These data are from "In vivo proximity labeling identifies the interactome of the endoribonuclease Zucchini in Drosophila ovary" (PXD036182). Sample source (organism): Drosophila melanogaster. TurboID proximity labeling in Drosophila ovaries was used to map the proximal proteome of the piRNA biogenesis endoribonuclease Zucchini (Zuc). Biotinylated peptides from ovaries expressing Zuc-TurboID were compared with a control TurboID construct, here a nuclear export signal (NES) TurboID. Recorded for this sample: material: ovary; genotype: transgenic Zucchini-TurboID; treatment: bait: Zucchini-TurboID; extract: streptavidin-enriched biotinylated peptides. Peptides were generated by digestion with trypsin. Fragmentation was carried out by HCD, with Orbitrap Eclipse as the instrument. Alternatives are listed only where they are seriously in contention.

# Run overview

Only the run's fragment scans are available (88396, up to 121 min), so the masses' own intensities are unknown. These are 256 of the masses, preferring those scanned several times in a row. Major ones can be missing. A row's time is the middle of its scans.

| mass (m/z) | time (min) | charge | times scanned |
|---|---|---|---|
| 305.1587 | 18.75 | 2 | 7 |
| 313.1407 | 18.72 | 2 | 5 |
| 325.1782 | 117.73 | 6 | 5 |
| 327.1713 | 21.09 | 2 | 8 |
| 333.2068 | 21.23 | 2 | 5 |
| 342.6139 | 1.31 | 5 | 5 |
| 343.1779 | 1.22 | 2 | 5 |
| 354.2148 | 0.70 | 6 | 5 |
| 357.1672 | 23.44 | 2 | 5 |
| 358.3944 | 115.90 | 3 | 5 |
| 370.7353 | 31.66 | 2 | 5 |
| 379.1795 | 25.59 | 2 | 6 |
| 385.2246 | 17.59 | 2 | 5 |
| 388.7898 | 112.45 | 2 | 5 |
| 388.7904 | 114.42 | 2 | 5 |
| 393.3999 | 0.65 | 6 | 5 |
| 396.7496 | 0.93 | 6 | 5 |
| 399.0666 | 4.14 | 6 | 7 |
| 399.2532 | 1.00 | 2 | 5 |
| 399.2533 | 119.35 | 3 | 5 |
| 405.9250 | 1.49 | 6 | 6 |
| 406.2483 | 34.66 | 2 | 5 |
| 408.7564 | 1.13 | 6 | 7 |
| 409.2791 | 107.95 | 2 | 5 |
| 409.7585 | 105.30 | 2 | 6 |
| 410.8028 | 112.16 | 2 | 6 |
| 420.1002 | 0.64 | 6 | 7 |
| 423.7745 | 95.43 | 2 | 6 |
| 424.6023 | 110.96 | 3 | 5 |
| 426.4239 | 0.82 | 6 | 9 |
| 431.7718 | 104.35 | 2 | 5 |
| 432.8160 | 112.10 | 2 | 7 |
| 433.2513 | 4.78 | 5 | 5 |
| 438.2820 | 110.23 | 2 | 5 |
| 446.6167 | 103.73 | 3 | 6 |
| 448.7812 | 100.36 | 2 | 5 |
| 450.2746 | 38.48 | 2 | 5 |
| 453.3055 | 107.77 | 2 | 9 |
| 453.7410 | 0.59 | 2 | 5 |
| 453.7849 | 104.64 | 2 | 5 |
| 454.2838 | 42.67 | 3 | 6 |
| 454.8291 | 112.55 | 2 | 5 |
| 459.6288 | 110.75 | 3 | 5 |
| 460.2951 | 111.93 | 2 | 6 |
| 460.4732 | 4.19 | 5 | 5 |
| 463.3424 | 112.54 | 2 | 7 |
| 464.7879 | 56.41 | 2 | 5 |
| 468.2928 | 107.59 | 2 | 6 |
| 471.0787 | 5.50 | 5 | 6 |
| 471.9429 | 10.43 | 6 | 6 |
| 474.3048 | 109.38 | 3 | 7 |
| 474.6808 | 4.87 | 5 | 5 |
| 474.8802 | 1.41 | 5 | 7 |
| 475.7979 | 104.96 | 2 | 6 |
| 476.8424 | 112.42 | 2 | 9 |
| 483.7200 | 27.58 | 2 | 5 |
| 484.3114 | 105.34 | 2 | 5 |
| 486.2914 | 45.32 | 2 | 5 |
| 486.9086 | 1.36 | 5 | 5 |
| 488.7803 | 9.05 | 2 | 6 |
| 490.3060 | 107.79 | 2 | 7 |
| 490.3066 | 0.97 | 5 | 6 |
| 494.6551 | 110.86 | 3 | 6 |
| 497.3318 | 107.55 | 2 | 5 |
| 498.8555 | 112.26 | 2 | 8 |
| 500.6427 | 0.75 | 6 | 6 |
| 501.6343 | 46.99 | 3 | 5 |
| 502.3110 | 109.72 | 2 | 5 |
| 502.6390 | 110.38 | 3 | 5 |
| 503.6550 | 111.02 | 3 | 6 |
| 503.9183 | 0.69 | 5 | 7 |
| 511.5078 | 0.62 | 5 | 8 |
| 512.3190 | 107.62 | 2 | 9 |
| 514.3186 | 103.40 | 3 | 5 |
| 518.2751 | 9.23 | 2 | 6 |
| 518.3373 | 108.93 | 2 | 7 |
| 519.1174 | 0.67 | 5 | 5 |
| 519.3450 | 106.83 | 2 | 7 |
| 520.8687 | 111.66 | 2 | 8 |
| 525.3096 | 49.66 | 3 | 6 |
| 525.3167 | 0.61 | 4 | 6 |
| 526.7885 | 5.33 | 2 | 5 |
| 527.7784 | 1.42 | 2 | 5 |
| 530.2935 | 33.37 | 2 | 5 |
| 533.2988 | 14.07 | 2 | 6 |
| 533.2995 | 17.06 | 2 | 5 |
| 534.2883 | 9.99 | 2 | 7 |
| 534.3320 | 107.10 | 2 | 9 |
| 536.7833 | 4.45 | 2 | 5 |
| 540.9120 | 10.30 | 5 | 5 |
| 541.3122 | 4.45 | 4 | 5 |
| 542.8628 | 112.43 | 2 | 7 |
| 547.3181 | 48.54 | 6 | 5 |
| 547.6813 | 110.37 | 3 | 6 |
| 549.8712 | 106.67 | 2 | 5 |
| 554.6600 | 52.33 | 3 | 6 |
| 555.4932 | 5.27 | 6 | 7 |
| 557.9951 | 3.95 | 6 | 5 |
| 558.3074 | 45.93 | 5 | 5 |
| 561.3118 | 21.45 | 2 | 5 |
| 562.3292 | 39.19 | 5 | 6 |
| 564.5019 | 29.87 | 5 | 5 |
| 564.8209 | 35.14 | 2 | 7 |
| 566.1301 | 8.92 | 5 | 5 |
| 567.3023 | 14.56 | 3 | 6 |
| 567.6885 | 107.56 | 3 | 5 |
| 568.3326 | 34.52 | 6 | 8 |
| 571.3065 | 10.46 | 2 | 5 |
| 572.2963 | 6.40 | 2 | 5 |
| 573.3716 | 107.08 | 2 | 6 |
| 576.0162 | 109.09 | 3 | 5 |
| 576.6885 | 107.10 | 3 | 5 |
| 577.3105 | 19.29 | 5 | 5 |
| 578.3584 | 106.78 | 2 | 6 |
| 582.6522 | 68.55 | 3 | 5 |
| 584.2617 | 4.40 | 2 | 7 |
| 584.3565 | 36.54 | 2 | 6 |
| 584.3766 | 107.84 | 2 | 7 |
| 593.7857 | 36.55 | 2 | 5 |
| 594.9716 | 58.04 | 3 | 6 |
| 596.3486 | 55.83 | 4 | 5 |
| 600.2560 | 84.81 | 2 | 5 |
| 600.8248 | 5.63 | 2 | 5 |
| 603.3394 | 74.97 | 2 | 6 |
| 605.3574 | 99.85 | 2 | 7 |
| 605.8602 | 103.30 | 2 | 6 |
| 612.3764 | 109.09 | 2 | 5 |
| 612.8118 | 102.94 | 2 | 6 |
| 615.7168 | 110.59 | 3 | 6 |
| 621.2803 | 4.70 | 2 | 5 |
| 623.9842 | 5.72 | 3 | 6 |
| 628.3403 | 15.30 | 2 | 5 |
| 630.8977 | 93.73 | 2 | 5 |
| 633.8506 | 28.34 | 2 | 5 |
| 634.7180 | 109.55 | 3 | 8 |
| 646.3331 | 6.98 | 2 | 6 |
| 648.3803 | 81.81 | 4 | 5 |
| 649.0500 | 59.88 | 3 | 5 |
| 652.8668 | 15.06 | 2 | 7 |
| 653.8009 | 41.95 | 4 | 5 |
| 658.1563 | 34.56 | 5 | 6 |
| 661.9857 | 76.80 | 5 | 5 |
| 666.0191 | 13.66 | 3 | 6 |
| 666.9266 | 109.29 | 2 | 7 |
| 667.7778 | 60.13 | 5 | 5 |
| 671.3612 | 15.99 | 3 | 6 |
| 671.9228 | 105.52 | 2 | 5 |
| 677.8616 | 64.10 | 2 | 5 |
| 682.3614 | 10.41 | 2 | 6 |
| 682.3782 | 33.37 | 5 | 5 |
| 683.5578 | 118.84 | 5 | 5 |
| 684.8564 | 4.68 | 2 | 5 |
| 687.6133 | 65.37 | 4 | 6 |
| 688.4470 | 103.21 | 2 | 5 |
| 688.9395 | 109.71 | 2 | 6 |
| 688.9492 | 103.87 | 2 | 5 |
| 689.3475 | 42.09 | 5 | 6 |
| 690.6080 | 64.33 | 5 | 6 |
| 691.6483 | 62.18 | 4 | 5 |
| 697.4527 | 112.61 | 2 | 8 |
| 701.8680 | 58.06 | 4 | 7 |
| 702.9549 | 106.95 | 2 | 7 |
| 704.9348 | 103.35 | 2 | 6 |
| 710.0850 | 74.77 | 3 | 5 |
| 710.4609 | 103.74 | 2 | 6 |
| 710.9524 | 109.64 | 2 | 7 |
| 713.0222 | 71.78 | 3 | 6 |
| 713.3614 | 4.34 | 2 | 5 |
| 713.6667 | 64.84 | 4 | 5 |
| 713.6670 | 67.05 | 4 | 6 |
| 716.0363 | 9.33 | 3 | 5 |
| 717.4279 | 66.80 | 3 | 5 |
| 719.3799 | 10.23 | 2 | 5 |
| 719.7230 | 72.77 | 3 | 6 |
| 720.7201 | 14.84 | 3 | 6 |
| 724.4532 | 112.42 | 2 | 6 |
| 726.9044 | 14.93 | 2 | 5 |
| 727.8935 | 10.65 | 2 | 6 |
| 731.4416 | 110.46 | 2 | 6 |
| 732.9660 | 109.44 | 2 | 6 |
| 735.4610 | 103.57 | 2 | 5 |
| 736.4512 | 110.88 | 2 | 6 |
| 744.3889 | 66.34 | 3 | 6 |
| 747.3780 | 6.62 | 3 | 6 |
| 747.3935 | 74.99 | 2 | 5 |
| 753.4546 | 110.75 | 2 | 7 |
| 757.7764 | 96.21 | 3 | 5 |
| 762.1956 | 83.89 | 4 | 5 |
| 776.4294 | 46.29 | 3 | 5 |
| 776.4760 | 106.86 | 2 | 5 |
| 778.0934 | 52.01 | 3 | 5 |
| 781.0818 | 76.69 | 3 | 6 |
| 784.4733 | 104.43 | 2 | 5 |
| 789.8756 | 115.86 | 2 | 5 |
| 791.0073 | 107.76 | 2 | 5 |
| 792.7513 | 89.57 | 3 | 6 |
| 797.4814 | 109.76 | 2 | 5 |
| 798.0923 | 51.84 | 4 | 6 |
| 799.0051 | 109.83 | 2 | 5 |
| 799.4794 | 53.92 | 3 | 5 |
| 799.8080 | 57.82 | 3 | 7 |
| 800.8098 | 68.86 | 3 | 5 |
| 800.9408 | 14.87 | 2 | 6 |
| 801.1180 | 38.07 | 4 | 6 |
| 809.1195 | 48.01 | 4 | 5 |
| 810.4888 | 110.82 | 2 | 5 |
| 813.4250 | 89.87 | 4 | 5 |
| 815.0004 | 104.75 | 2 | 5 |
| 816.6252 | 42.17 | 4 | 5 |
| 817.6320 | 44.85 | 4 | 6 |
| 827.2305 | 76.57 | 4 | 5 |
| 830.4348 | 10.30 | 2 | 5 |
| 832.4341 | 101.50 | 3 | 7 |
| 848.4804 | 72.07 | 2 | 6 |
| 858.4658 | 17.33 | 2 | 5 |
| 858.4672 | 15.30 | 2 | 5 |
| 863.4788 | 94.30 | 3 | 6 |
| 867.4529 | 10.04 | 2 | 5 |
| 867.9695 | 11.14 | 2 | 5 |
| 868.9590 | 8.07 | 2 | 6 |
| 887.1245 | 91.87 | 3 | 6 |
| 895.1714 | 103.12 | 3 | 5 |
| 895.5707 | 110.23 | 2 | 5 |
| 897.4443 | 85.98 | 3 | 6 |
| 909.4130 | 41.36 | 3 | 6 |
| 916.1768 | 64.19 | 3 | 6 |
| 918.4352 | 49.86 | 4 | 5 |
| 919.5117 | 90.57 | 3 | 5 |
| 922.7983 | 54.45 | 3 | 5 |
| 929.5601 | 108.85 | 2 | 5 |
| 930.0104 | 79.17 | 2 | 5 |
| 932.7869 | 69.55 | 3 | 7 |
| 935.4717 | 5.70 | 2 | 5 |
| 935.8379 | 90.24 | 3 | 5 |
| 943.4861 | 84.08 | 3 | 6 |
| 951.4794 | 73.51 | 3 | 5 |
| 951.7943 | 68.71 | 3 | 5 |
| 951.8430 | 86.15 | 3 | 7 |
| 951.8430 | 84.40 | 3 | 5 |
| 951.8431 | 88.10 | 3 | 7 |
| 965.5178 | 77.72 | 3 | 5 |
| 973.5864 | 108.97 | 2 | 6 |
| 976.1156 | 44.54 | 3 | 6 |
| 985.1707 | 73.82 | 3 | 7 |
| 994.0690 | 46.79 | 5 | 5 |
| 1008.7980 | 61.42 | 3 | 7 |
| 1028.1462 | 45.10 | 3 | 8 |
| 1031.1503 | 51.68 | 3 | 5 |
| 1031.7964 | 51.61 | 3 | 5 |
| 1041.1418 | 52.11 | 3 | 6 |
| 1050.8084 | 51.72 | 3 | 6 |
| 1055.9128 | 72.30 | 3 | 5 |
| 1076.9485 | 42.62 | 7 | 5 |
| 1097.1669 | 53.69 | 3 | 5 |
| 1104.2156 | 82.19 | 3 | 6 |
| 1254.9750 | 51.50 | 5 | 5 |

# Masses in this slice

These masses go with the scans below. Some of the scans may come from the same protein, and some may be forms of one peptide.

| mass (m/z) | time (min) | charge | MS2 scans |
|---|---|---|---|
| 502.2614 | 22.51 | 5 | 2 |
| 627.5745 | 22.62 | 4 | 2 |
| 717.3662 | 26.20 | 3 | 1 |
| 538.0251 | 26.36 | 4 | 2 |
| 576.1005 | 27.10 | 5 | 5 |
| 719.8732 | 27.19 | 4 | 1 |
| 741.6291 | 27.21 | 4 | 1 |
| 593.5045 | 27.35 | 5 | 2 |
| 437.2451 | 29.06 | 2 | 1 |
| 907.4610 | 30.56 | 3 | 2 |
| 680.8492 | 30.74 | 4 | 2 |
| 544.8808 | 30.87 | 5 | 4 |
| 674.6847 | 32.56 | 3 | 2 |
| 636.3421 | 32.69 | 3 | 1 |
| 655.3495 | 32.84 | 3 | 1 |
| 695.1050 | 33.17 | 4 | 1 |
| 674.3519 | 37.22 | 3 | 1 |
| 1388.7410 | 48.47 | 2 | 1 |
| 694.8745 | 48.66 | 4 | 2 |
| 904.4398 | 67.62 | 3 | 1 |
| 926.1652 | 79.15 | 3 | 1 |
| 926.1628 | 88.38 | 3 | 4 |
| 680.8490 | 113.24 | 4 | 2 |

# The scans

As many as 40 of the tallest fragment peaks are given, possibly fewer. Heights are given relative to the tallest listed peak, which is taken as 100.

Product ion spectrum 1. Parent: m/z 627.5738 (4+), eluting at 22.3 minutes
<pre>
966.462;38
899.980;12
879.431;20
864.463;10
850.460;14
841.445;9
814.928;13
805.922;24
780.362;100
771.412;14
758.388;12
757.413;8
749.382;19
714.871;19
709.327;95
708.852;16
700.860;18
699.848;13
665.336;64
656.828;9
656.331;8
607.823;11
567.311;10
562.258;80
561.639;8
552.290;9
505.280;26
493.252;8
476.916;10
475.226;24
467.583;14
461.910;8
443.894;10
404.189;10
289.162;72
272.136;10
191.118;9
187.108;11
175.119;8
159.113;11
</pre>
Candidate: TTRRFEGHTKDVLSVAFSADNR
How sure: near certain, 99%
Assignments:
  159.11 int. SV-CO
  175.12 y1
  187.11 int. SV
  272.14 y2-NH3
  289.16 y2
  404.19 y3
  443.89 b11^3+
  475.23 y4
  476.92 b12^3+
  493.25 b8^2+
  562.26 y5
  607.82 b10^2+
  656.33 b11-H2O^2+
  656.83 b11-NH3^2+
  665.34 b11^2+
  709.33 y6
  714.87 b12^2+
  771.41 b13^2+
  780.36 y7
  805.92 b14-H2O^2+
  814.93 b14^2+
  864.46 b15^2+
  879.43 y8
  899.98 b16^2+
  966.46 y9

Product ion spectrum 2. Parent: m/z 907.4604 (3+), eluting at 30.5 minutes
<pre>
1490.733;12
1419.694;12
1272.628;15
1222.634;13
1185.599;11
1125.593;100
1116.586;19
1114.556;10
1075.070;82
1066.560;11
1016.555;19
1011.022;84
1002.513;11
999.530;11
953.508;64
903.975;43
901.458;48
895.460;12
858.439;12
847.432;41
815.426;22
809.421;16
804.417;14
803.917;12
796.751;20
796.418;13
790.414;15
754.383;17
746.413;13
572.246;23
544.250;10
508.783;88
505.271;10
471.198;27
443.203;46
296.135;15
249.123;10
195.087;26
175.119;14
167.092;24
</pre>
Candidate: FEGHTKDVLSVAFSADNRQIVSGSR
How sure: near certain, 99%
Assignments:
  167.09 int. GH-CO
  175.12 y1
  195.09 int. GH
  249.12 a2
  296.14 int. GHT
  443.20 a4
  471.20 b4
  505.27 y5
  508.78 y9^2+
  544.25 a5
  572.25 b5
  746.41 y7
  754.38 y14^2+
  796.42 y22^3+
  796.75 y22^3+ M+1
  803.92 y15^2+
  804.42 y15^2+ M+1
  815.43 y23^3+
  847.43 y16^2+
  858.44 y24^3+
  895.46 y17-NH3^2+
  901.46 precursor-H2O^3+
  903.98 y17^2+
  953.51 y18^2+
  999.53 y9-NH3
  1002.51 y19-NH3^2+
  1011.02 y19^2+
  1016.56 y9
  1066.56 y20-NH3^2+
  1075.07 y20^2+
  1114.56 b10
  1116.59 y21-H2O^2+
  1125.59 y21^2+
  1185.60 y11-NH3
  1222.63 y23^2+
  1272.63 y12-NH3
  1419.69 y13-NH3
  1490.73 y14-NH3

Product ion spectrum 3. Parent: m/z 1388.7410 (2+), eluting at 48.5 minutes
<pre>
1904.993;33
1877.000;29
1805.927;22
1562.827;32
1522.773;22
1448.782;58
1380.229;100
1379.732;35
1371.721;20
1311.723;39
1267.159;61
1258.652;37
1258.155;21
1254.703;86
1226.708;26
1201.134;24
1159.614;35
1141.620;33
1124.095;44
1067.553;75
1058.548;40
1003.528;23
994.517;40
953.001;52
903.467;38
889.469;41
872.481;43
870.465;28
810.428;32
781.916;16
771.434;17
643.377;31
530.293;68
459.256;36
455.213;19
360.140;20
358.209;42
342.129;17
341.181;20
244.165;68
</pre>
Candidate: (ac)-SETLQLRGTLIGHNGWVTQIATNPK
How sure: near certain, 99%
Assignments:
  244.17 y2
  341.18 y3-NH3
  342.13 b3-H2O
  358.21 y3
  360.14 b3
  455.21 b4-H2O
  459.26 y4
  530.29 y5
  643.38 y6
  771.43 y7
  781.92 b14^2+
  810.43 b15^2+
  870.47 b7
  872.48 y8
  903.47 b16^2+
  953.00 b17^2+
  994.52 b18-H2O^2+
  1003.53 b18^2+
  1058.55 b19-H2O^2+
  1067.55 b19^2+
  1124.10 b20^2+
  1141.62 b10
  1159.61 b21^2+
  1201.13 b22-H2O^2+
  1226.71 a11
  1254.70 b11
  1258.16 b23-H2O^2+
  1258.65 b23-NH3^2+
  1267.16 b23^2+
  1311.72 b12
  1379.73 precursor-H2O^2+
  1380.23 precursor-NH3^2+
  1448.78 b13
  1522.77 y14
  1562.83 b14
  1805.93 b16
  1877.00 a17
  1904.99 b17

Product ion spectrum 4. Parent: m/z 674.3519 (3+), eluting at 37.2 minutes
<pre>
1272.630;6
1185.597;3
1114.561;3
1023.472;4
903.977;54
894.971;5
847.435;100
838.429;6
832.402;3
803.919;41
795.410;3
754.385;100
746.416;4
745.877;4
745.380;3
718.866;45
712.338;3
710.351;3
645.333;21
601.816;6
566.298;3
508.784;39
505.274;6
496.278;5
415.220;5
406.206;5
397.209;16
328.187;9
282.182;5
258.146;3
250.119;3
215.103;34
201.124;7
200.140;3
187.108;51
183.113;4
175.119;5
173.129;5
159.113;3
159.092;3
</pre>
Compared with scan 2, the neutral mass is about 699.33 Da lighter. Recurring here: scan 2's y1, y5, y7, y9^2+, y14^2+, y15^2+, y16^2+ and y17^2+. Shifted by that mass: scan 2's b10 to 415.22 (b4 here).
Candidate: DVLSVAFSADNRQIVSGSR
How sure: near certain, 99%
Assignments:
  173.13 int. LS-CO
  175.12 y1
  183.11 int. LS-H2O
  187.11 a2
  201.12 int. LS
  215.10 b2
  258.15 int. SVA
  328.19 b3
  397.21 b4-H2O
  406.21 y4
  415.22 b4
  496.28 b5-H2O
  505.27 y5
  508.78 y9^2+
  566.30 y10^2+
  601.82 y11^2+
  645.33 y12^2+
  710.35 y13-NH3^2+
  718.87 y13^2+
  745.38 y14-H2O^2+
  745.88 y14-NH3^2+
  746.42 y7
  754.39 y14^2+
  795.41 y15-NH3^2+
  803.92 y15^2+
  838.43 y16-H2O^2+
  847.44 y16^2+
  894.97 y17-H2O^2+
  903.98 y17^2+
  1114.56 y10-NH3
  1185.60 y11-NH3
  1272.63 y12-NH3

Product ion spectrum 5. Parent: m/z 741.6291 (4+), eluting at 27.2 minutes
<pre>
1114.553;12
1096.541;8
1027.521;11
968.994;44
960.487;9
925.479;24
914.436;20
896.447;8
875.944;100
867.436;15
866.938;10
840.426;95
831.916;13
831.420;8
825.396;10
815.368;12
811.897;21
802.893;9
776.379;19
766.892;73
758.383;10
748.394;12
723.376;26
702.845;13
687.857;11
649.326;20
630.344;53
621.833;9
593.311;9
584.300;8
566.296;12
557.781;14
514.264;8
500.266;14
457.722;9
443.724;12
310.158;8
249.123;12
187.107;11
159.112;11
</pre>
Relative to scan 2, this peptide measures about 243.13 Da heavier. The peaks in common include scan 2's b10. Shifted by that mass, divided by the ion's charge: that scan's b5 to 815.37 (b7 here), y5 to 748.39 (y7 here), y9^2+ to 630.34 (y11^2+ here), y14^2+ to 875.94 (y16^2+ here), y15^2+ to 925.48 (y17^2+ here).
Candidate: FEGHTKDVLSVAFSADNRQIVSGSRDK
How sure: very likely, 90%
Assignments:
  159.11 int. SV-CO
  187.11 int. SV
  249.12 a2
  457.72 b8^2+
  514.26 b9^2+
  557.78 b10^2+
  584.30 y16^3+
  621.83 y11-NH3^2+
  630.34 y11^2+
  649.33 y6
  687.86 y12^2+
  723.38 y13^2+
  748.39 y7
  758.38 y14-NH3^2+
  766.89 y14^2+
  815.37 b7
  831.42 y15-H2O^2+
  831.92 y15-NH3^2+
  840.43 y15^2+
  866.94 y16-H2O^2+
  867.44 y16-NH3^2+
  875.94 y16^2+
  914.44 b8
  925.48 y17^2+
  960.49 y18-NH3^2+
  968.99 y18^2+
  1027.52 b9
  1096.54 b10-H2O
  1114.55 b10

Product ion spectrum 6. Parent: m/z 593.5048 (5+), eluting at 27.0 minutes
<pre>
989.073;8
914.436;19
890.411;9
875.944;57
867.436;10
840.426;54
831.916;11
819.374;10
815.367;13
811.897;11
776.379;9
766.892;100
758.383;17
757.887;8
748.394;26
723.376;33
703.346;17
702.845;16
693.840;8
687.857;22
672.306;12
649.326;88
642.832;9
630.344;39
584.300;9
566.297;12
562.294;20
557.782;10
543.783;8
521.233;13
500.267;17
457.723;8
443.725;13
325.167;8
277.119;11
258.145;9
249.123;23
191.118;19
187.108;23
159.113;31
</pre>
The same neutral mass as scan 5, at another charge and at about the same time. Shared peaks include scan 5's y7, y11^2+, y12^2+, y13^2+, y14^2+, y15^2+, y16^2+ and y16^3+.
Candidate: FEGHTKDVLSVAFSADNRQIVSGSRDK
How sure: near certain, 99%
Assignments:
  159.11 int. SV-CO
  187.11 int. SV
  249.12 a2
  258.15 int. SVA
  277.12 b2
  325.17 y6^2+
  457.72 b8^2+
  557.78 b10^2+
  562.29 y5
  584.30 y16^3+
  630.34 y11^2+
  642.83 b12^2+
  649.33 y6
  687.86 y12^2+
  723.38 y13^2+
  748.39 y7
  757.89 y14-H2O^2+
  758.38 y14-NH3^2+
  766.89 y14^2+
  815.37 b7
  831.92 y15-NH3^2+
  840.43 y15^2+
  867.44 y16-NH3^2+
  875.94 y16^2+
  914.44 b8

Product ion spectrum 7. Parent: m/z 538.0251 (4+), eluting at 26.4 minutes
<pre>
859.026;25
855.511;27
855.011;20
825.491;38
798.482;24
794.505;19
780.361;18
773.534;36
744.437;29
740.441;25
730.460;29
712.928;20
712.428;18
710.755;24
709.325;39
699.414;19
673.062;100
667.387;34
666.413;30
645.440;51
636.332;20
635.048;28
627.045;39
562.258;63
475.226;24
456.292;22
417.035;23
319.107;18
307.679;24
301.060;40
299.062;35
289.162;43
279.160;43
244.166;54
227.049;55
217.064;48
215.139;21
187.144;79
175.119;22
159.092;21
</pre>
Relative to scan 1, the neutral mass is about 358.19 Da lighter. The peaks in common include scan 1's y1, y2, y4, y5, y6 and y7.
Candidate: RFEGHTKDVLSVAFSADNR
How sure: very likely, 90%
Assignments:
  175.12 y1
  289.16 y2
  475.23 y4
  562.26 y5
  709.33 y6
  780.36 y7

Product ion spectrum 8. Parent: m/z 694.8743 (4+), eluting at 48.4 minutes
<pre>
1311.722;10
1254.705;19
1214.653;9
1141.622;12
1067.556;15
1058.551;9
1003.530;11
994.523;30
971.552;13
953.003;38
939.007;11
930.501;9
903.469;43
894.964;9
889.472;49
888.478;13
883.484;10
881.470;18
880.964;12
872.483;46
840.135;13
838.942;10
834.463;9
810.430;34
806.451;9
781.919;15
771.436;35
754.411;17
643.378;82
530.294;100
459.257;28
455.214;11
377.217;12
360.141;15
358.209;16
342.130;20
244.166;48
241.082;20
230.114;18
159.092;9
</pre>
Same neutral mass as scan 3, at another charge and at about the same time. The peaks in common include scan 3's b19^2+, y2, y3, y4, y5, y6, y7 and y8.
Candidate: (ac)-SETLQLRGTLIGHNGWVTQIATNPK
How sure: near certain, 99%
Assignments:
  159.09 immonium W
  230.11 int. TQ
  241.08 b2-H2O
  244.17 y2
  342.13 b3-H2O
  358.21 y3
  360.14 b3
  377.22 y7-H2O^2+
  455.21 b4-H2O
  459.26 y4
  530.29 y5
  643.38 y6
  754.41 y7-NH3
  771.44 y7
  781.92 b14^2+
  806.45 y22^3+
  810.43 b15^2+
  840.14 y23^3+
  872.48 y8
  894.96 b16-NH3^2+
  903.47 b16^2+
  953.00 b17^2+
  971.55 y9
  994.52 b18-H2O^2+
  1003.53 b18^2+
  1058.55 b19-H2O^2+
  1067.56 b19^2+
  1141.62 b10
  1214.65 y11
  1254.71 b11
  1311.72 b12

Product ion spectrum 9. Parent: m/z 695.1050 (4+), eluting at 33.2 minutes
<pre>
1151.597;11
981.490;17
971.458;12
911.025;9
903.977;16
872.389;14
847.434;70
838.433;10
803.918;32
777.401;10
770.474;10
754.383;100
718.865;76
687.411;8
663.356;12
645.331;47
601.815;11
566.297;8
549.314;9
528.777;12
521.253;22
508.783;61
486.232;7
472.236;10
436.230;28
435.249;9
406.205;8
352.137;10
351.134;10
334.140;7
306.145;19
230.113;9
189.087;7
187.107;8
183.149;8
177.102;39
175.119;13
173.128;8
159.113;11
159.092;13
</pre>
Compared with scan 2, this peptide measures about 57.03 Da heavier. The peaks in common include that scan's y1, y9^2+, y14^2+, y15^2+, y16^2+ and y17^2+.
Candidate: (cam)-FEGHTKDVLSVAFSADNRQIVSGSR
How sure: likely, 70%
Assignments:
  159.11 int. SV-CO
  175.12 y1
  177.10 a1
  187.11 int. SV
  306.15 a2
  334.14 b2
  406.21 y4
  486.23 b8^2+
  508.78 y9^2+
  566.30 y10^2+
  601.82 y11^2+
  645.33 y12^2+
  718.87 y13^2+
  754.38 y14^2+
  803.92 y15^2+
  838.43 y16-H2O^2+
  847.43 y16^2+
  872.39 b7
  903.98 y17^2+
  971.46 b8

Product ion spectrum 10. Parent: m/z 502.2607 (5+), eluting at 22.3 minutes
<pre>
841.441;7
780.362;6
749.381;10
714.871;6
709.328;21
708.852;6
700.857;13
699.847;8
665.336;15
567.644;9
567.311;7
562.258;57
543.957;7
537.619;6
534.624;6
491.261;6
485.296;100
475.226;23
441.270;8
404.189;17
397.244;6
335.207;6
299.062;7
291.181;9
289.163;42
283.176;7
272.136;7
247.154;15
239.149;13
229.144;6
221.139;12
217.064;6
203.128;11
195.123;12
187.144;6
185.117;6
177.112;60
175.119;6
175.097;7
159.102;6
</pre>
Same neutral mass as scan 1, in a different charge state and at about the same time. Shared peaks include scan 1's b12^2+, y1, y2, y3, y4, y5, y6 and y7.
Candidate: TTRRFEGHTKDVLSVAFSADNR
How sure: very likely, 90%
Assignments:
  175.12 y1
  272.14 y2-NH3
  289.16 y2
  404.19 y3
  475.23 y4
  562.26 y5
  665.34 b11^2+
  709.33 y6
  714.87 b12^2+
  780.36 y7

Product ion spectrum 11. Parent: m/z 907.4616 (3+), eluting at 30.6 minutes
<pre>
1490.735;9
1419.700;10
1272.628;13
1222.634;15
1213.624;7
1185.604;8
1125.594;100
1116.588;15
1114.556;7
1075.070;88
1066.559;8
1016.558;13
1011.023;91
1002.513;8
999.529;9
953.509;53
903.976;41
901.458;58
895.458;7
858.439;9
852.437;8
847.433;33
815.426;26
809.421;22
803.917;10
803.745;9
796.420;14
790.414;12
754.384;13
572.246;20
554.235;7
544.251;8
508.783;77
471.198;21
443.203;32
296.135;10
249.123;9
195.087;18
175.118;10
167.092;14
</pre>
The same precursor as scan 2 and at about the same time. The peaks in common include scan 2's y18^2+, y19^2+, y20^2+, y21^2+, y22^3+, y23^2+, y23^3+ and y24^3+.
Candidate: FEGHTKDVLSVAFSADNRQIVSGSR
How sure: very likely, 90%
Assignments:
  167.09 int. GH-CO
  175.12 y1
  195.09 int. GH
  249.12 a2
  296.14 int. GHT
  443.20 a4
  471.20 b4
  508.78 y9^2+
  544.25 a5
  554.24 b5-H2O
  572.25 b5
  754.38 y14^2+
  796.42 y22^3+
  803.92 y15^2+
  815.43 y23^3+
  847.43 y16^2+
  858.44 y24^3+
  895.46 y17-NH3^2+
  901.46 precursor-H2O^3+
  903.98 y17^2+
  953.51 y18^2+
  999.53 y9-NH3
  1002.51 y19-NH3^2+
  1011.02 y19^2+
  1016.56 y9
  1066.56 y20-NH3^2+
  1075.07 y20^2+
  1114.56 b10
  1116.59 y21-H2O^2+
  1125.59 y21^2+
  1185.60 y11-NH3
  1213.62 b11
  1222.63 y23^2+
  1272.63 y12-NH3
  1419.70 y13-NH3
  1490.74 y14-NH3

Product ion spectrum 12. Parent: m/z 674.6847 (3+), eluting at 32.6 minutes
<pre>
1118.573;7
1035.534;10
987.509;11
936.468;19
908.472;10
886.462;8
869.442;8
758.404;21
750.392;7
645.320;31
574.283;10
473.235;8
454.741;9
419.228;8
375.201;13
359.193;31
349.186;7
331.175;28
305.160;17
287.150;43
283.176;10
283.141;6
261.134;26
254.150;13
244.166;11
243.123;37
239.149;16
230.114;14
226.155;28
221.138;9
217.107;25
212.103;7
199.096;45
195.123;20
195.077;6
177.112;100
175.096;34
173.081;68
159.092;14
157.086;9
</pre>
Candidate: GTLIGHNGWVTQIATNPKD
How sure: near certain, 99%
Assignments:
  159.09 immonium W
  244.17 a3
  254.15 b3-H2O
  359.19 y3
  473.24 y4
  574.28 y5
  645.32 y6
  750.39 b8
  758.40 y7
  869.44 y8-NH3
  886.46 y8
  908.47 a9
  936.47 b9
  987.51 y9
  1035.53 b10
  1118.57 b11-H2O

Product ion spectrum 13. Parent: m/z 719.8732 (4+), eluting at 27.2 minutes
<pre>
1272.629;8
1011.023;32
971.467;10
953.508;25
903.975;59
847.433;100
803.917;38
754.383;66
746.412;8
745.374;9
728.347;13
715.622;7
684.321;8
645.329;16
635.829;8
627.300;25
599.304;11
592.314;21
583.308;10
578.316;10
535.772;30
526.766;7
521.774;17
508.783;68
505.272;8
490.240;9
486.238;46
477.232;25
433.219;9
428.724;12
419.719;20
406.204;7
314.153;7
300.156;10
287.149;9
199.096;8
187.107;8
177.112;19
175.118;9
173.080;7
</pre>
Against scan 11, this peptide measures about 156.10 Da heavier. The peaks in common include scan 11's y1, y9^2+, y14^2+, y15^2+, y16^2+, y17^2+, y18^2+ and y19^2+. Moved by the same mass: scan 11's b4 to 627.30 (b5 here), b5 to 728.35 (b6 here).
Candidate: RFEGHTKDVLSVAFSADNRQIVSGSR
How sure: near certain, 99%
Assignments:
  175.12 y1
  187.11 int. SV
  287.15 b2-NH3
  314.15 b5^2+
  406.20 y4
  419.72 b7-H2O^2+
  428.72 b7^2+
  433.22 b3
  477.23 b8-H2O^2+
  486.24 b8^2+
  490.24 b4
  505.27 y5
  508.78 y9^2+
  526.77 b9-H2O^2+
  535.77 b9^2+
  583.31 b10-H2O^2+
  592.31 b10^2+
  599.30 a5
  627.30 b5
  635.83 b11^2+
  645.33 y12^2+
  715.62 precursor-NH3^4+
  728.35 b6
  745.37 y14-H2O^2+
  746.41 y7
  754.38 y14^2+
  803.92 y15^2+
  847.43 y16^2+
  903.98 y17^2+
  953.51 y18^2+
  971.47 b8
  1011.02 y19^2+
  1272.63 y12-NH3

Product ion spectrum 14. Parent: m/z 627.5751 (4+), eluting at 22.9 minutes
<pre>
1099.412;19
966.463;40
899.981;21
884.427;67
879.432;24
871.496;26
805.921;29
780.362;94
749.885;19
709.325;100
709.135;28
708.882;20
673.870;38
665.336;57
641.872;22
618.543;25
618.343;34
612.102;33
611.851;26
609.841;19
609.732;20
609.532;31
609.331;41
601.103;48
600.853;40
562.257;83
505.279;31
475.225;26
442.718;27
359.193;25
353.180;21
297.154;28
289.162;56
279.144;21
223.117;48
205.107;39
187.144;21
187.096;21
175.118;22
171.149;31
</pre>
Same neutral mass as scan 10, at another charge. The peaks in common include scan 10's b11^2+, y1, y2, y4, y5, y6 and y7.
Candidate: TTRRFEGHTKDVLSVAFSADNR
How sure: very likely, 90%
Assignments:
  175.12 y1
  289.16 y2
  475.23 y4
  562.26 y5
  665.34 b11^2+
  709.33 y6
  780.36 y7
  805.92 b14-H2O^2+
  879.43 y8
  899.98 b16^2+
  966.46 y9

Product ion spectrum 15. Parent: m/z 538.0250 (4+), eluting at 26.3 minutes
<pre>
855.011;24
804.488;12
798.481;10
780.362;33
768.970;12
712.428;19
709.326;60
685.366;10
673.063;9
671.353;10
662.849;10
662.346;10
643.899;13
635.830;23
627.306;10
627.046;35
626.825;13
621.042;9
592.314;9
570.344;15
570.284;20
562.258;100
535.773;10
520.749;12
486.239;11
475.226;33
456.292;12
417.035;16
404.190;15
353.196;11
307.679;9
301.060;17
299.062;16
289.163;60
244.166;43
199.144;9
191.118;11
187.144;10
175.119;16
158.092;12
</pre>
The same precursor as scan 7 and at about the same time. Recurring here: that scan's y1, y2, y4, y5, y6 and y7.
Candidate: RFEGHTKDVLSVAFSADNR
How sure: near certain, 99%
Assignments:
  158.09 y1-NH3
  175.12 y1
  289.16 y2
  404.19 y3
  475.23 y4
  486.24 b8^2+
  535.77 b9^2+
  562.26 y5
  592.31 b10^2+
  626.83 b11-H2O^2+
  627.31 b5
  635.83 b11^2+
  685.37 b12^2+
  709.33 y6
  780.36 y7

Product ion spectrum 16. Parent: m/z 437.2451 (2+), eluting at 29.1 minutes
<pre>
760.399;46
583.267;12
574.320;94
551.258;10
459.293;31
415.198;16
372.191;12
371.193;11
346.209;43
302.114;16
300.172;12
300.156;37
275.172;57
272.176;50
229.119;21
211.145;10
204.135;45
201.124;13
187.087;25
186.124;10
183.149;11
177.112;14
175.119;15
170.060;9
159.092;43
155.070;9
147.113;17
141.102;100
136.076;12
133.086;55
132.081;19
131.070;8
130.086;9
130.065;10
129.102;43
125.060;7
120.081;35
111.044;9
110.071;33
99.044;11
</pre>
Candidate: LWDLAAGK
How sure: near certain, 99%
Assignments:
  129.10 y1-H2O
  130.09 y1-NH3
  147.11 y1
  159.09 immonium W
  186.12 y2-H2O
  201.12 int. DL-CO
  204.14 y2
  229.12 int. DL
  272.18 a2
  275.17 y3
  300.16 int. DLA
  300.17 b2
  302.11 int. WD
  346.21 y4
  371.19 int. DLAA
  372.19 y7-NH3^2+
  415.20 b3
  459.29 y5
  574.32 y6
  760.40 y7

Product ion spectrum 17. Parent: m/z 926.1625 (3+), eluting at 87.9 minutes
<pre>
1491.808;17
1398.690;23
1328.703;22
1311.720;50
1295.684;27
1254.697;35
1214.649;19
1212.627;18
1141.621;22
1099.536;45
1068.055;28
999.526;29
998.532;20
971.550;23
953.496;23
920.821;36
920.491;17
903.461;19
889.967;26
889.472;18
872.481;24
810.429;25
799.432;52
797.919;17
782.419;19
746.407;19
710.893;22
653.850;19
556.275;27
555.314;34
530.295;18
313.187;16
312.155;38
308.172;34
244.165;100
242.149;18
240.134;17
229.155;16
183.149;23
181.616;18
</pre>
Same neutral mass as scan 3, in a different charge state, but 39 min later. The peaks in common include scan 3's b10, b11, b12, b15^2+, b16^2+, y2, y5 and y8.
Candidate: (ac)-SETLQLRGTLIGHNGWVTQIATNPK
How sure: very likely, 90%
Assignments:
  244.17 y2
  313.19 y6-H2O^2+
  530.30 y5
  810.43 b15^2+
  872.48 y8
  903.46 b16^2+
  920.49 precursor-NH3^3+
  920.82 precursor-NH3^3+ M+1
  971.55 y9
  1141.62 b10
  1214.65 y11
  1254.70 b11
  1311.72 b12
  1328.70 y12
Probable second peptide in the scan: GIHPIRIADGFELAAQC(cam)AIKQLDAIAQPFPVDPK/4 at m/z 925.75, with b3 308.17, y5 555.31, y7 799.43, y9 998.53

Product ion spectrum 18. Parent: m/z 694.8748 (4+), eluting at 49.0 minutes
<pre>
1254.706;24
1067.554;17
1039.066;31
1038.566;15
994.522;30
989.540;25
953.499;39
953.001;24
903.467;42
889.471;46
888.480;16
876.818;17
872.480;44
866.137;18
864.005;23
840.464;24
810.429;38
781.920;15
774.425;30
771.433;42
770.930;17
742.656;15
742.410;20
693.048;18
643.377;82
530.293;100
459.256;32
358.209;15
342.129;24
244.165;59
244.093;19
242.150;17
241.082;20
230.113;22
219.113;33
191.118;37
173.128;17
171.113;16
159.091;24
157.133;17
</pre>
Same precursor as scan 8. The peaks in common include scan 8's b19^2+, y2, y3, y4, y5, y6, y7 and y8.
Candidate: (ac)-SETLQLRGTLIGHNGWVTQIATNPK
How sure: very likely, 90%
Assignments:
  159.09 immonium W
  171.11 int. IG
  230.11 int. TQ
  241.08 b2-H2O
  242.15 int. LQ
  244.17 y2
  342.13 b3-H2O
  358.21 y3
  459.26 y4
  530.29 y5
  643.38 y6
  771.43 y7
  781.92 b14^2+
  810.43 b15^2+
  872.48 y8
  903.47 b16^2+
  953.00 b17^2+
  953.50 b17^2+ M+1
  994.52 b18-H2O^2+
  1067.55 b19^2+
  1254.71 b11

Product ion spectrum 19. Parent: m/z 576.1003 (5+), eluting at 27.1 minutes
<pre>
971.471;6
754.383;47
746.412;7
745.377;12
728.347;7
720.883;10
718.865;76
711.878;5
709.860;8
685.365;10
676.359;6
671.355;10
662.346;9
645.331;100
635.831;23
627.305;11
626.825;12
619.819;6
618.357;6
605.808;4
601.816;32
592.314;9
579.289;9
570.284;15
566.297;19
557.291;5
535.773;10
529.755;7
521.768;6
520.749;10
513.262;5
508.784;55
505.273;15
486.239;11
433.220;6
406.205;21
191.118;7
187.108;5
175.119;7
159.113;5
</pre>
Same neutral mass as scan 13, in a different charge state and at about the same time. Shared peaks include that scan's b11^2+, y1, y4, y5, y7, y9^2+, y12^2+ and y14^2+.
Candidate: RFEGHTKDVLSVAFSADNRQIVSGSR
How sure: near certain, 99%
Assignments:
  159.11 int. SV-CO
  175.12 y1
  187.11 int. SV
  406.21 y4
  433.22 b3
  486.24 b8^2+
  505.27 y5
  508.78 y9^2+
  535.77 b9^2+
  557.29 y10-H2O^2+
  566.30 y10^2+
  592.31 b10^2+
  601.82 y11^2+
  618.36 y6
  626.83 b11-H2O^2+
  627.31 b5
  635.83 b11^2+
  645.33 y12^2+
  676.36 b12-H2O^2+
  685.37 b12^2+
  709.86 y13-H2O^2+
  711.88 b13-H2O^2+
  718.87 y13^2+
  720.88 b13^2+
  728.35 b6
  745.38 y14-H2O^2+
  746.41 y7
  754.38 y14^2+
  971.47 b8

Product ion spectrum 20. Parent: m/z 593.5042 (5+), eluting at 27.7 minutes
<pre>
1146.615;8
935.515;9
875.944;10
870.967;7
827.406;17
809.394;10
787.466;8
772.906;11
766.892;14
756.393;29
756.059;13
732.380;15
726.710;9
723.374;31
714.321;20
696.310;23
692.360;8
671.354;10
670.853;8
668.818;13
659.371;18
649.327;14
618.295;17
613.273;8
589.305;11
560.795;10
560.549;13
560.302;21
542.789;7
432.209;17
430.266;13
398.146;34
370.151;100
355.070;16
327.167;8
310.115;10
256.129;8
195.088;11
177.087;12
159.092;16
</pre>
The same neutral mass as scan 5, at another charge and at about the same time. Recurring here: that scan's y6, y13^2+, y14^2+ and y16^2+.
Candidate: FEGHTKDVLSVAFSADNRQIVSGSRDK
How sure: toss-up, 60%
Assignments:
  649.33 y6
  723.37 y13^2+
  766.89 y14^2+
  875.94 y16^2+

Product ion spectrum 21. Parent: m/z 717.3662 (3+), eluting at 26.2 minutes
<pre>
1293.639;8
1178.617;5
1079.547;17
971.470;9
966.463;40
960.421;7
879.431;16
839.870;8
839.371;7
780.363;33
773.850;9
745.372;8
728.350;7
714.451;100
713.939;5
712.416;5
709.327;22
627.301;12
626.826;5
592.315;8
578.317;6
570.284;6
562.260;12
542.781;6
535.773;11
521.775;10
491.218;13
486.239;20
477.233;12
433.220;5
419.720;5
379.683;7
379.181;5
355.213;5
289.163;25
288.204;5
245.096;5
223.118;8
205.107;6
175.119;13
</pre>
Candidate: RFEGHTKDVLSVAFSADNR isolated at M+1
How sure: near certain, 99%
Assignments:
  175.12 y1
  289.16 y2
  419.72 b7-H2O^2+
  433.22 b3
  477.23 b8-H2O^2+
  486.24 b8^2+
  535.77 b9^2+
  562.26 y5
  592.32 b10^2+
  626.83 b11-H2O^2+
  627.30 b5
  709.33 y6
  728.35 b6
  780.36 y7
  879.43 y8
  966.46 y9
  971.47 b8
  1079.55 y10
  1178.62 y11
  1293.64 y12

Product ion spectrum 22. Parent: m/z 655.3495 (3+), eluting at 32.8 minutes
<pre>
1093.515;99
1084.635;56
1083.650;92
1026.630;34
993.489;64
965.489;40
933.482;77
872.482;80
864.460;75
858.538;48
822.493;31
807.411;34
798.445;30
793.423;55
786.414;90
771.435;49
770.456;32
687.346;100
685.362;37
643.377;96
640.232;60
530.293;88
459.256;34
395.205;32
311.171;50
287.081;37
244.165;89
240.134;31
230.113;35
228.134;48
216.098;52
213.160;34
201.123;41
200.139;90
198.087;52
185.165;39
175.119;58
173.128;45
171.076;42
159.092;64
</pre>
Compared with scan 17, the neutral mass is about 812.44 Da lighter. The peaks in common include that scan's y2, y5 and y8.
Candidate: (cam)-GTLIGHNGWVTQIATNPK
How sure: likely, 70%
Assignments:
  159.09 immonium W
  198.09 b2-H2O
  216.10 b2
  244.17 y2
  311.17 b3-H2O
  395.21 b8-H2O^2+
  459.26 y4
  530.29 y5
  643.38 y6
  771.44 y7
  807.41 b8
  872.48 y8
  965.49 a9
  993.49 b9

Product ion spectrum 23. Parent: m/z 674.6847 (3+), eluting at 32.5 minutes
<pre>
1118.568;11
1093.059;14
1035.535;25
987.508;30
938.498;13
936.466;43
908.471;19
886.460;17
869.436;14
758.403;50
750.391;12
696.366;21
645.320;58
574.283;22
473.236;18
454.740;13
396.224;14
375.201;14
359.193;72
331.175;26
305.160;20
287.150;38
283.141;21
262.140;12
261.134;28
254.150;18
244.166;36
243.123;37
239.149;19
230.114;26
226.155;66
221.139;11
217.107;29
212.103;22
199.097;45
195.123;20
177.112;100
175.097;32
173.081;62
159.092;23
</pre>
The same precursor as scan 12 and at about the same time. Shared peaks include that scan's b10, y3, y4, y5, y6, y7, y8 and y9.
Candidate: GTLIGHNGWVTQIATNPKD
How sure: near certain, 99%
Assignments:
  159.09 immonium W
  244.17 a3
  254.15 b3-H2O
  262.14 y2
  359.19 y3
  473.24 y4
  574.28 y5
  645.32 y6
  750.39 b8
  758.40 y7
  869.44 y8-NH3
  886.46 y8
  908.47 a9
  936.47 b9
  987.51 y9
  1035.54 b10
  1118.57 b11-H2O

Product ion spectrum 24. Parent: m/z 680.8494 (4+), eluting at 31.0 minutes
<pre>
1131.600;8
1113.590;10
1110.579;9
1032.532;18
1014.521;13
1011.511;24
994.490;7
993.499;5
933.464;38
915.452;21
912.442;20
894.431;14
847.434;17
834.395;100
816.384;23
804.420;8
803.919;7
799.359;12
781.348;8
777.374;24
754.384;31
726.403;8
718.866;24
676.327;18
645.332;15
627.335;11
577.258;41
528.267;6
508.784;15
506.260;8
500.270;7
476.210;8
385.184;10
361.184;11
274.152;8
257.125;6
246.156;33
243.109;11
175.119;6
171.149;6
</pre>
The same neutral mass as scan 11, in a different charge state and at about the same time. Recurring here: that scan's y1, y9^2+, y14^2+, y15^2+ and y16^2+.
Candidate: FEGHTKDVLSVAFSADNRQIVSGSR
How sure: very likely, 90%
Assignments:
  175.12 y1
  500.27 y9-NH3^2+
  508.78 y9^2+
  645.33 y12^2+
  718.87 y13^2+
  754.38 y14^2+
  803.92 y15^2+
  804.42 y15^2+ M+1
  847.43 y16^2+
Probable second peptide in the scan: AANQPESTIVVVGTVTDDAR/3 at m/z 681.68, with y2 246.16, b3 257.13, y3 361.18, b4 385.18, y4 476.21, y5 577.26, y6 676.33, y7 777.37, b8 799.36, y8 834.40, b9 912.44, y9 933.46, b10 1011.51, y10 1032.53, b11 1110.58, y11 1131.60

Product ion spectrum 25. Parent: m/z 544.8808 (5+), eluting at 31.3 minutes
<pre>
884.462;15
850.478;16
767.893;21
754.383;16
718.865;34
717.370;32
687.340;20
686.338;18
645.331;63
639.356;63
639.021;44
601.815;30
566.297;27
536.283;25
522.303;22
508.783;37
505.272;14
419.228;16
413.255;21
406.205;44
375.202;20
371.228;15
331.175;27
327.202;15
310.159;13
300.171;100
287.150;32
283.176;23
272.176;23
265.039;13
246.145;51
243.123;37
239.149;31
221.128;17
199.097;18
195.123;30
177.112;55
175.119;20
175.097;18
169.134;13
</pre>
Same neutral mass as scan 24, in a different charge state and at about the same time. Shared peaks include that scan's y1, y9^2+, y12^2+, y13^2+ and y14^2+.
Candidate: FEGHTKDVLSVAFSADNRQIVSGSR
How sure: very likely, 90%
Assignments:
  175.12 y1
  371.23 int. LSVA
  406.21 y4
  505.27 y5
  508.78 y9^2+
  536.28 y15^3+
  566.30 y10^2+
  601.82 y11^2+
  645.33 y12^2+
  718.87 y13^2+
  754.38 y14^2+

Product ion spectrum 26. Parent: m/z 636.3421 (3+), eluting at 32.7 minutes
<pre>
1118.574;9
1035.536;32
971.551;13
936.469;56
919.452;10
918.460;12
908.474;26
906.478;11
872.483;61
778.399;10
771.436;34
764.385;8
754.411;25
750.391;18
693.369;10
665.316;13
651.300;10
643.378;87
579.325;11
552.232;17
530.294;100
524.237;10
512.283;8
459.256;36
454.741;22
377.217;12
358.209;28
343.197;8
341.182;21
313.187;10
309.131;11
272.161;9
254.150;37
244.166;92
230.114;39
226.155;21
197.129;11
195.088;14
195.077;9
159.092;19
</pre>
Relative to scan 12, this peptide measures about 115.03 Da lighter. The peaks in common include that scan's b8, b9 and b10. Moved by the same mass: scan 12's y3 to 244.17 (y2 here), y4 to 358.21 (y3 here), y5 to 459.26 (y4 here), y6 to 530.29 (y5 here), y7 to 643.38 (y6 here).
Candidate: GTLIGHNGWVTQIATNPK
How sure: near certain, 99%
Assignments:
  159.09 immonium W
  195.09 int. GH
  226.16 y2-H2O
  230.11 int. TQ
  244.17 y2
  254.15 b3-H2O
  272.16 b3
  309.13 int. GHN
  313.19 y6-H2O^2+
  341.18 y3-NH3
  343.20 int. TQI
  358.21 y3
  377.22 y7-H2O^2+
  459.26 y4
  512.28 y5-H2O
  530.29 y5
  579.33 b6
  643.38 y6
  693.37 b7
  750.39 b8
  754.41 y7-NH3
  771.44 y7
  872.48 y8
  908.47 a9
  918.46 b9-H2O
  936.47 b9
  971.55 y9
  1035.54 b10
  1118.57 b11-H2O

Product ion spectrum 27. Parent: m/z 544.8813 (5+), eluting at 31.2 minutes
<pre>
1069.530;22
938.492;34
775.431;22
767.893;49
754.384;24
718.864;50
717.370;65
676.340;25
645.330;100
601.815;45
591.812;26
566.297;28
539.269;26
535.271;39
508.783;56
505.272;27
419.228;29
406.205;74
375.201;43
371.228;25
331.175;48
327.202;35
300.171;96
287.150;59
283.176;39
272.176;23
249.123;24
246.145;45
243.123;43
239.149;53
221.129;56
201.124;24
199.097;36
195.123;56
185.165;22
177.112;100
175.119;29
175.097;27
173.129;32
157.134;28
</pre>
Same neutral mass as scan 24, at another charge and at about the same time. The peaks in common include that scan's y1, y9^2+, y12^2+, y13^2+ and y14^2+.
Candidate: FEGHTKDVLSVAFSADNRQIVSGSR
How sure: very likely, 90%
Assignments:
  175.12 y1
  249.12 a2
  371.23 int. LSVA
  406.21 y4
  505.27 y5
  508.78 y9^2+
  566.30 y10^2+
  601.82 y11^2+
  645.33 y12^2+
  718.86 y13^2+
  754.38 y14^2+

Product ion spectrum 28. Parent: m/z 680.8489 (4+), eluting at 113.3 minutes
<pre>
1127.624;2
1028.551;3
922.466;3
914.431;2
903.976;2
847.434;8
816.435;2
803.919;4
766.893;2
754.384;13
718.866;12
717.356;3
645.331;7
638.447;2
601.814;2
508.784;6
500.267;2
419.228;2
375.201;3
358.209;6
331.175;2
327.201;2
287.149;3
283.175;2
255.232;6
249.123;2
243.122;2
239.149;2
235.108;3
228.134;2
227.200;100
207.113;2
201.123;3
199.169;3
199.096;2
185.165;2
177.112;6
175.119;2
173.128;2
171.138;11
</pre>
Same neutral mass as scan 25, in a different charge state, but 82 min later. Shared peaks include that scan's y1, y9^2+, y11^2+, y12^2+, y13^2+ and y14^2+.
Candidate: FEGHTKDVLSVAFSADNRQIVSGSR
How sure: very likely, 90%
Assignments:
  175.12 y1
  249.12 a2
  500.27 y9-NH3^2+
  508.78 y9^2+
  601.81 y11^2+
  645.33 y12^2+
  718.87 y13^2+
  754.38 y14^2+
  803.92 y15^2+
  847.43 y16^2+
  903.98 y17^2+
  914.43 b8

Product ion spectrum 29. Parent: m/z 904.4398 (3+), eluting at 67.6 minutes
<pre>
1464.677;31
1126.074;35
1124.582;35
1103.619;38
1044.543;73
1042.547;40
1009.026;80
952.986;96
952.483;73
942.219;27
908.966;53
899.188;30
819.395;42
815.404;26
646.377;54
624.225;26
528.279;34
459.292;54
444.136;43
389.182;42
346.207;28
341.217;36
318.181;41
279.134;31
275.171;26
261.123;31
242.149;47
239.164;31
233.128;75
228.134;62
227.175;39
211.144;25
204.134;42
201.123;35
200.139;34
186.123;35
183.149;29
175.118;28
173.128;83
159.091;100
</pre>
Compared with scan 16, this peptide measures about 1837.82 Da heavier. Recurring here: that scan's y2, y3, y4 and y5.
Candidate: SSDGNYALSGSWDQTLRLWDLAAGK
How sure: very likely, 90%
Assignments:
  159.09 immonium W
  186.12 y2-H2O
  204.13 y2
  275.17 y3
  346.21 y4
  444.14 b5-NH3
  459.29 y5
  528.28 int. LWDL
  624.23 b6
  908.97 y16^2+
  952.48 y17^2+
  952.99 y17^2+ M+1
  1009.03 y18^2+
  1044.54 y19^2+
  1126.07 y20^2+

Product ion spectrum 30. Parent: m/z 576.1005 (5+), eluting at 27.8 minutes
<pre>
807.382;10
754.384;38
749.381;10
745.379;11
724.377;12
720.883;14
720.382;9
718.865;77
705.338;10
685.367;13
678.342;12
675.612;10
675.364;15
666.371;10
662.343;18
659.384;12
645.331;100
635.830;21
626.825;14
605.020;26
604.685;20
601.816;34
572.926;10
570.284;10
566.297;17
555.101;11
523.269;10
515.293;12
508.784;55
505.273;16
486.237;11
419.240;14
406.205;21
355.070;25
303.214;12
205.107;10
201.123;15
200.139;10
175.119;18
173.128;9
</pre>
Same precursor as scan 19. Recurring here: scan 19's y4, y5, y9^2+, y10^2+, y11^2+, y12^2+, y13^2+ and y14^2+.
Candidate: RFEGHTKDVLSVAFSADNRQIVSGSR
How sure: very likely, 90%
Assignments:
  173.13 int. LS-CO
  175.12 y1
  201.12 int. LS
  406.21 y4
  486.24 b8^2+
  505.27 y5
  508.78 y9^2+
  566.30 y10^2+
  601.82 y11^2+
  626.83 b11-H2O^2+
  635.83 b11^2+
  645.33 y12^2+
  685.37 b12^2+
  718.87 y13^2+
  720.88 b13^2+
  745.38 y14-H2O^2+
  754.38 y14^2+

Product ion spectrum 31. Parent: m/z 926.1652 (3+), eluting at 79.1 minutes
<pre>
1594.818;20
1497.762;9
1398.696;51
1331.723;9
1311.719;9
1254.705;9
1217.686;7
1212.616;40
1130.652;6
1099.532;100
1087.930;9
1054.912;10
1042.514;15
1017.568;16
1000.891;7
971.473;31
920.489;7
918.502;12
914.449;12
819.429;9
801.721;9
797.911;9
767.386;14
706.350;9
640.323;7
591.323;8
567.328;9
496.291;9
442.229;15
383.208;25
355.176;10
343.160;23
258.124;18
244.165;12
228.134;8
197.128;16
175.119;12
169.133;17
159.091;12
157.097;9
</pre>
Same neutral mass as scan 8, in a different charge state, but 31 min later. The peaks in common include that scan's b11, b12 and y2.
Candidate: (ac)-SETLQLRGTLIGHNGWVTQIATNPK
How sure: toss-up, 60%
Assignments:
  159.09 immonium W
  244.17 y2
  442.23 y4-NH3
  920.49 precursor-NH3^3+
  1254.71 b11
  1311.72 b12
Probable second peptide in the scan: AWPVWLGAGFGMGIAYR/2 at m/z 926.47, with y1 175.12, b2 258.12, b3 355.18, b5 640.32, y7 767.39, y9 971.47, y10 1042.51, y11 1099.53, y12 1212.62, y13 1398.70, y14 1497.76, y15 1594.82

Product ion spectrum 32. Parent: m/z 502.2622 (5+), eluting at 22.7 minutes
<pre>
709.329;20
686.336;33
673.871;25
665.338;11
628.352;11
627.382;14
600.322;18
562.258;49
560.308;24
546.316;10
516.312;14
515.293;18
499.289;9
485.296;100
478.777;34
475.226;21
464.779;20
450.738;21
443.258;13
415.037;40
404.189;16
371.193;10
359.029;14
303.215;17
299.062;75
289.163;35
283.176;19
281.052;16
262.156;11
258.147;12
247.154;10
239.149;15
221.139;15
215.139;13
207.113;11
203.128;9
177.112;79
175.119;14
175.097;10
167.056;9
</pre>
The same neutral mass as scan 14, at another charge and at about the same time. Shared peaks include scan 14's b11^2+, y1, y2, y4, y5 and y6.
Candidate: TTRRFEGHTKDVLSVAFSADNR
How sure: very likely, 90%
Assignments:
  175.12 y1
  258.15 int. SVA
  289.16 y2
  404.19 y3
  475.23 y4
  562.26 y5
  600.32 b16^3+
  665.34 b11^2+
  709.33 y6

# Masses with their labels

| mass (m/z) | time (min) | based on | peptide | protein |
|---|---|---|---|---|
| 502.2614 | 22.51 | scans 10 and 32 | TTRRFEGHTKDVLSVAFSADNR | Rack1 |
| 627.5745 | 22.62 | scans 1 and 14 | TTRRFEGHTKDVLSVAFSADNR | Rack1 |
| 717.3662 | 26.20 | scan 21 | RFEGHTKDVLSVAFSADNR isolated at M+1 | Rack1 |
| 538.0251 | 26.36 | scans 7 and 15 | RFEGHTKDVLSVAFSADNR | Rack1 |
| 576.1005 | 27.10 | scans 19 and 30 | RFEGHTKDVLSVAFSADNRQIVSGSR | Rack1 |
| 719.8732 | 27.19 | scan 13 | RFEGHTKDVLSVAFSADNRQIVSGSR | Rack1 |
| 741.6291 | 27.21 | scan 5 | FEGHTKDVLSVAFSADNRQIVSGSRDK | Rack1 |
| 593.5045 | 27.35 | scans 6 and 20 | FEGHTKDVLSVAFSADNRQIVSGSRDK | Rack1 |
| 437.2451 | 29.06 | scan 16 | LWDLAAGK | Rack1 |
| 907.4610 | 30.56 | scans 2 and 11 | FEGHTKDVLSVAFSADNRQIVSGSR | Rack1 |
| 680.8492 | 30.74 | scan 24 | FEGHTKDVLSVAFSADNRQIVSGSR | Rack1 |
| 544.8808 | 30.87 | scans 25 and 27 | FEGHTKDVLSVAFSADNRQIVSGSR | Rack1 |
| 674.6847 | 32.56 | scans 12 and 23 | GTLIGHNGWVTQIATNPKD | Rack1 |
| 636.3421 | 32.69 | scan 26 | GTLIGHNGWVTQIATNPK | Rack1 |
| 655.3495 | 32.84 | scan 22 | (cam)-GTLIGHNGWVTQIATNPK (uncertain) | Rack1, if the peptide is right |
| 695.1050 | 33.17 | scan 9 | (cam)-FEGHTKDVLSVAFSADNRQIVSGSR (uncertain) | Rack1, if the peptide is right |
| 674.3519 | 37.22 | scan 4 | DVLSVAFSADNRQIVSGSR | Rack1 |
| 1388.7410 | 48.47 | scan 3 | (ac)-SETLQLRGTLIGHNGWVTQIATNPK | Rack1 |
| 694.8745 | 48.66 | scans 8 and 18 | (ac)-SETLQLRGTLIGHNGWVTQIATNPK | Rack1 |
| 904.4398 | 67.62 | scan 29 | SSDGNYALSGSWDQTLRLWDLAAGK | Rack1 |
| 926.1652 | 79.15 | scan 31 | (ac)-SETLQLRGTLIGHNGWVTQIATNPK (uncertain) | Rack1, if the peptide is right |
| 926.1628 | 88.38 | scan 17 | (ac)-SETLQLRGTLIGHNGWVTQIATNPK | Rack1 |
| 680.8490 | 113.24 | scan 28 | FEGHTKDVLSVAFSADNRQIVSGSR | Rack1 |

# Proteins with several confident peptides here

- Scans 1, 2, 3, 4, 5, 6, 7, 8, 10, 11, 12, 13, 14, 15, 16, 17, 18, 19, 21, 23, 24, 25, 26, 27, 28, 29, 30 and 32: 11 peptides of Small ribosomal subunit protein RACK1 (Rack1, O18640). These scans cover residues 2-27 and 73-128 of its 318 residues. Scans 9, 20, 22 and 31 may belong here too.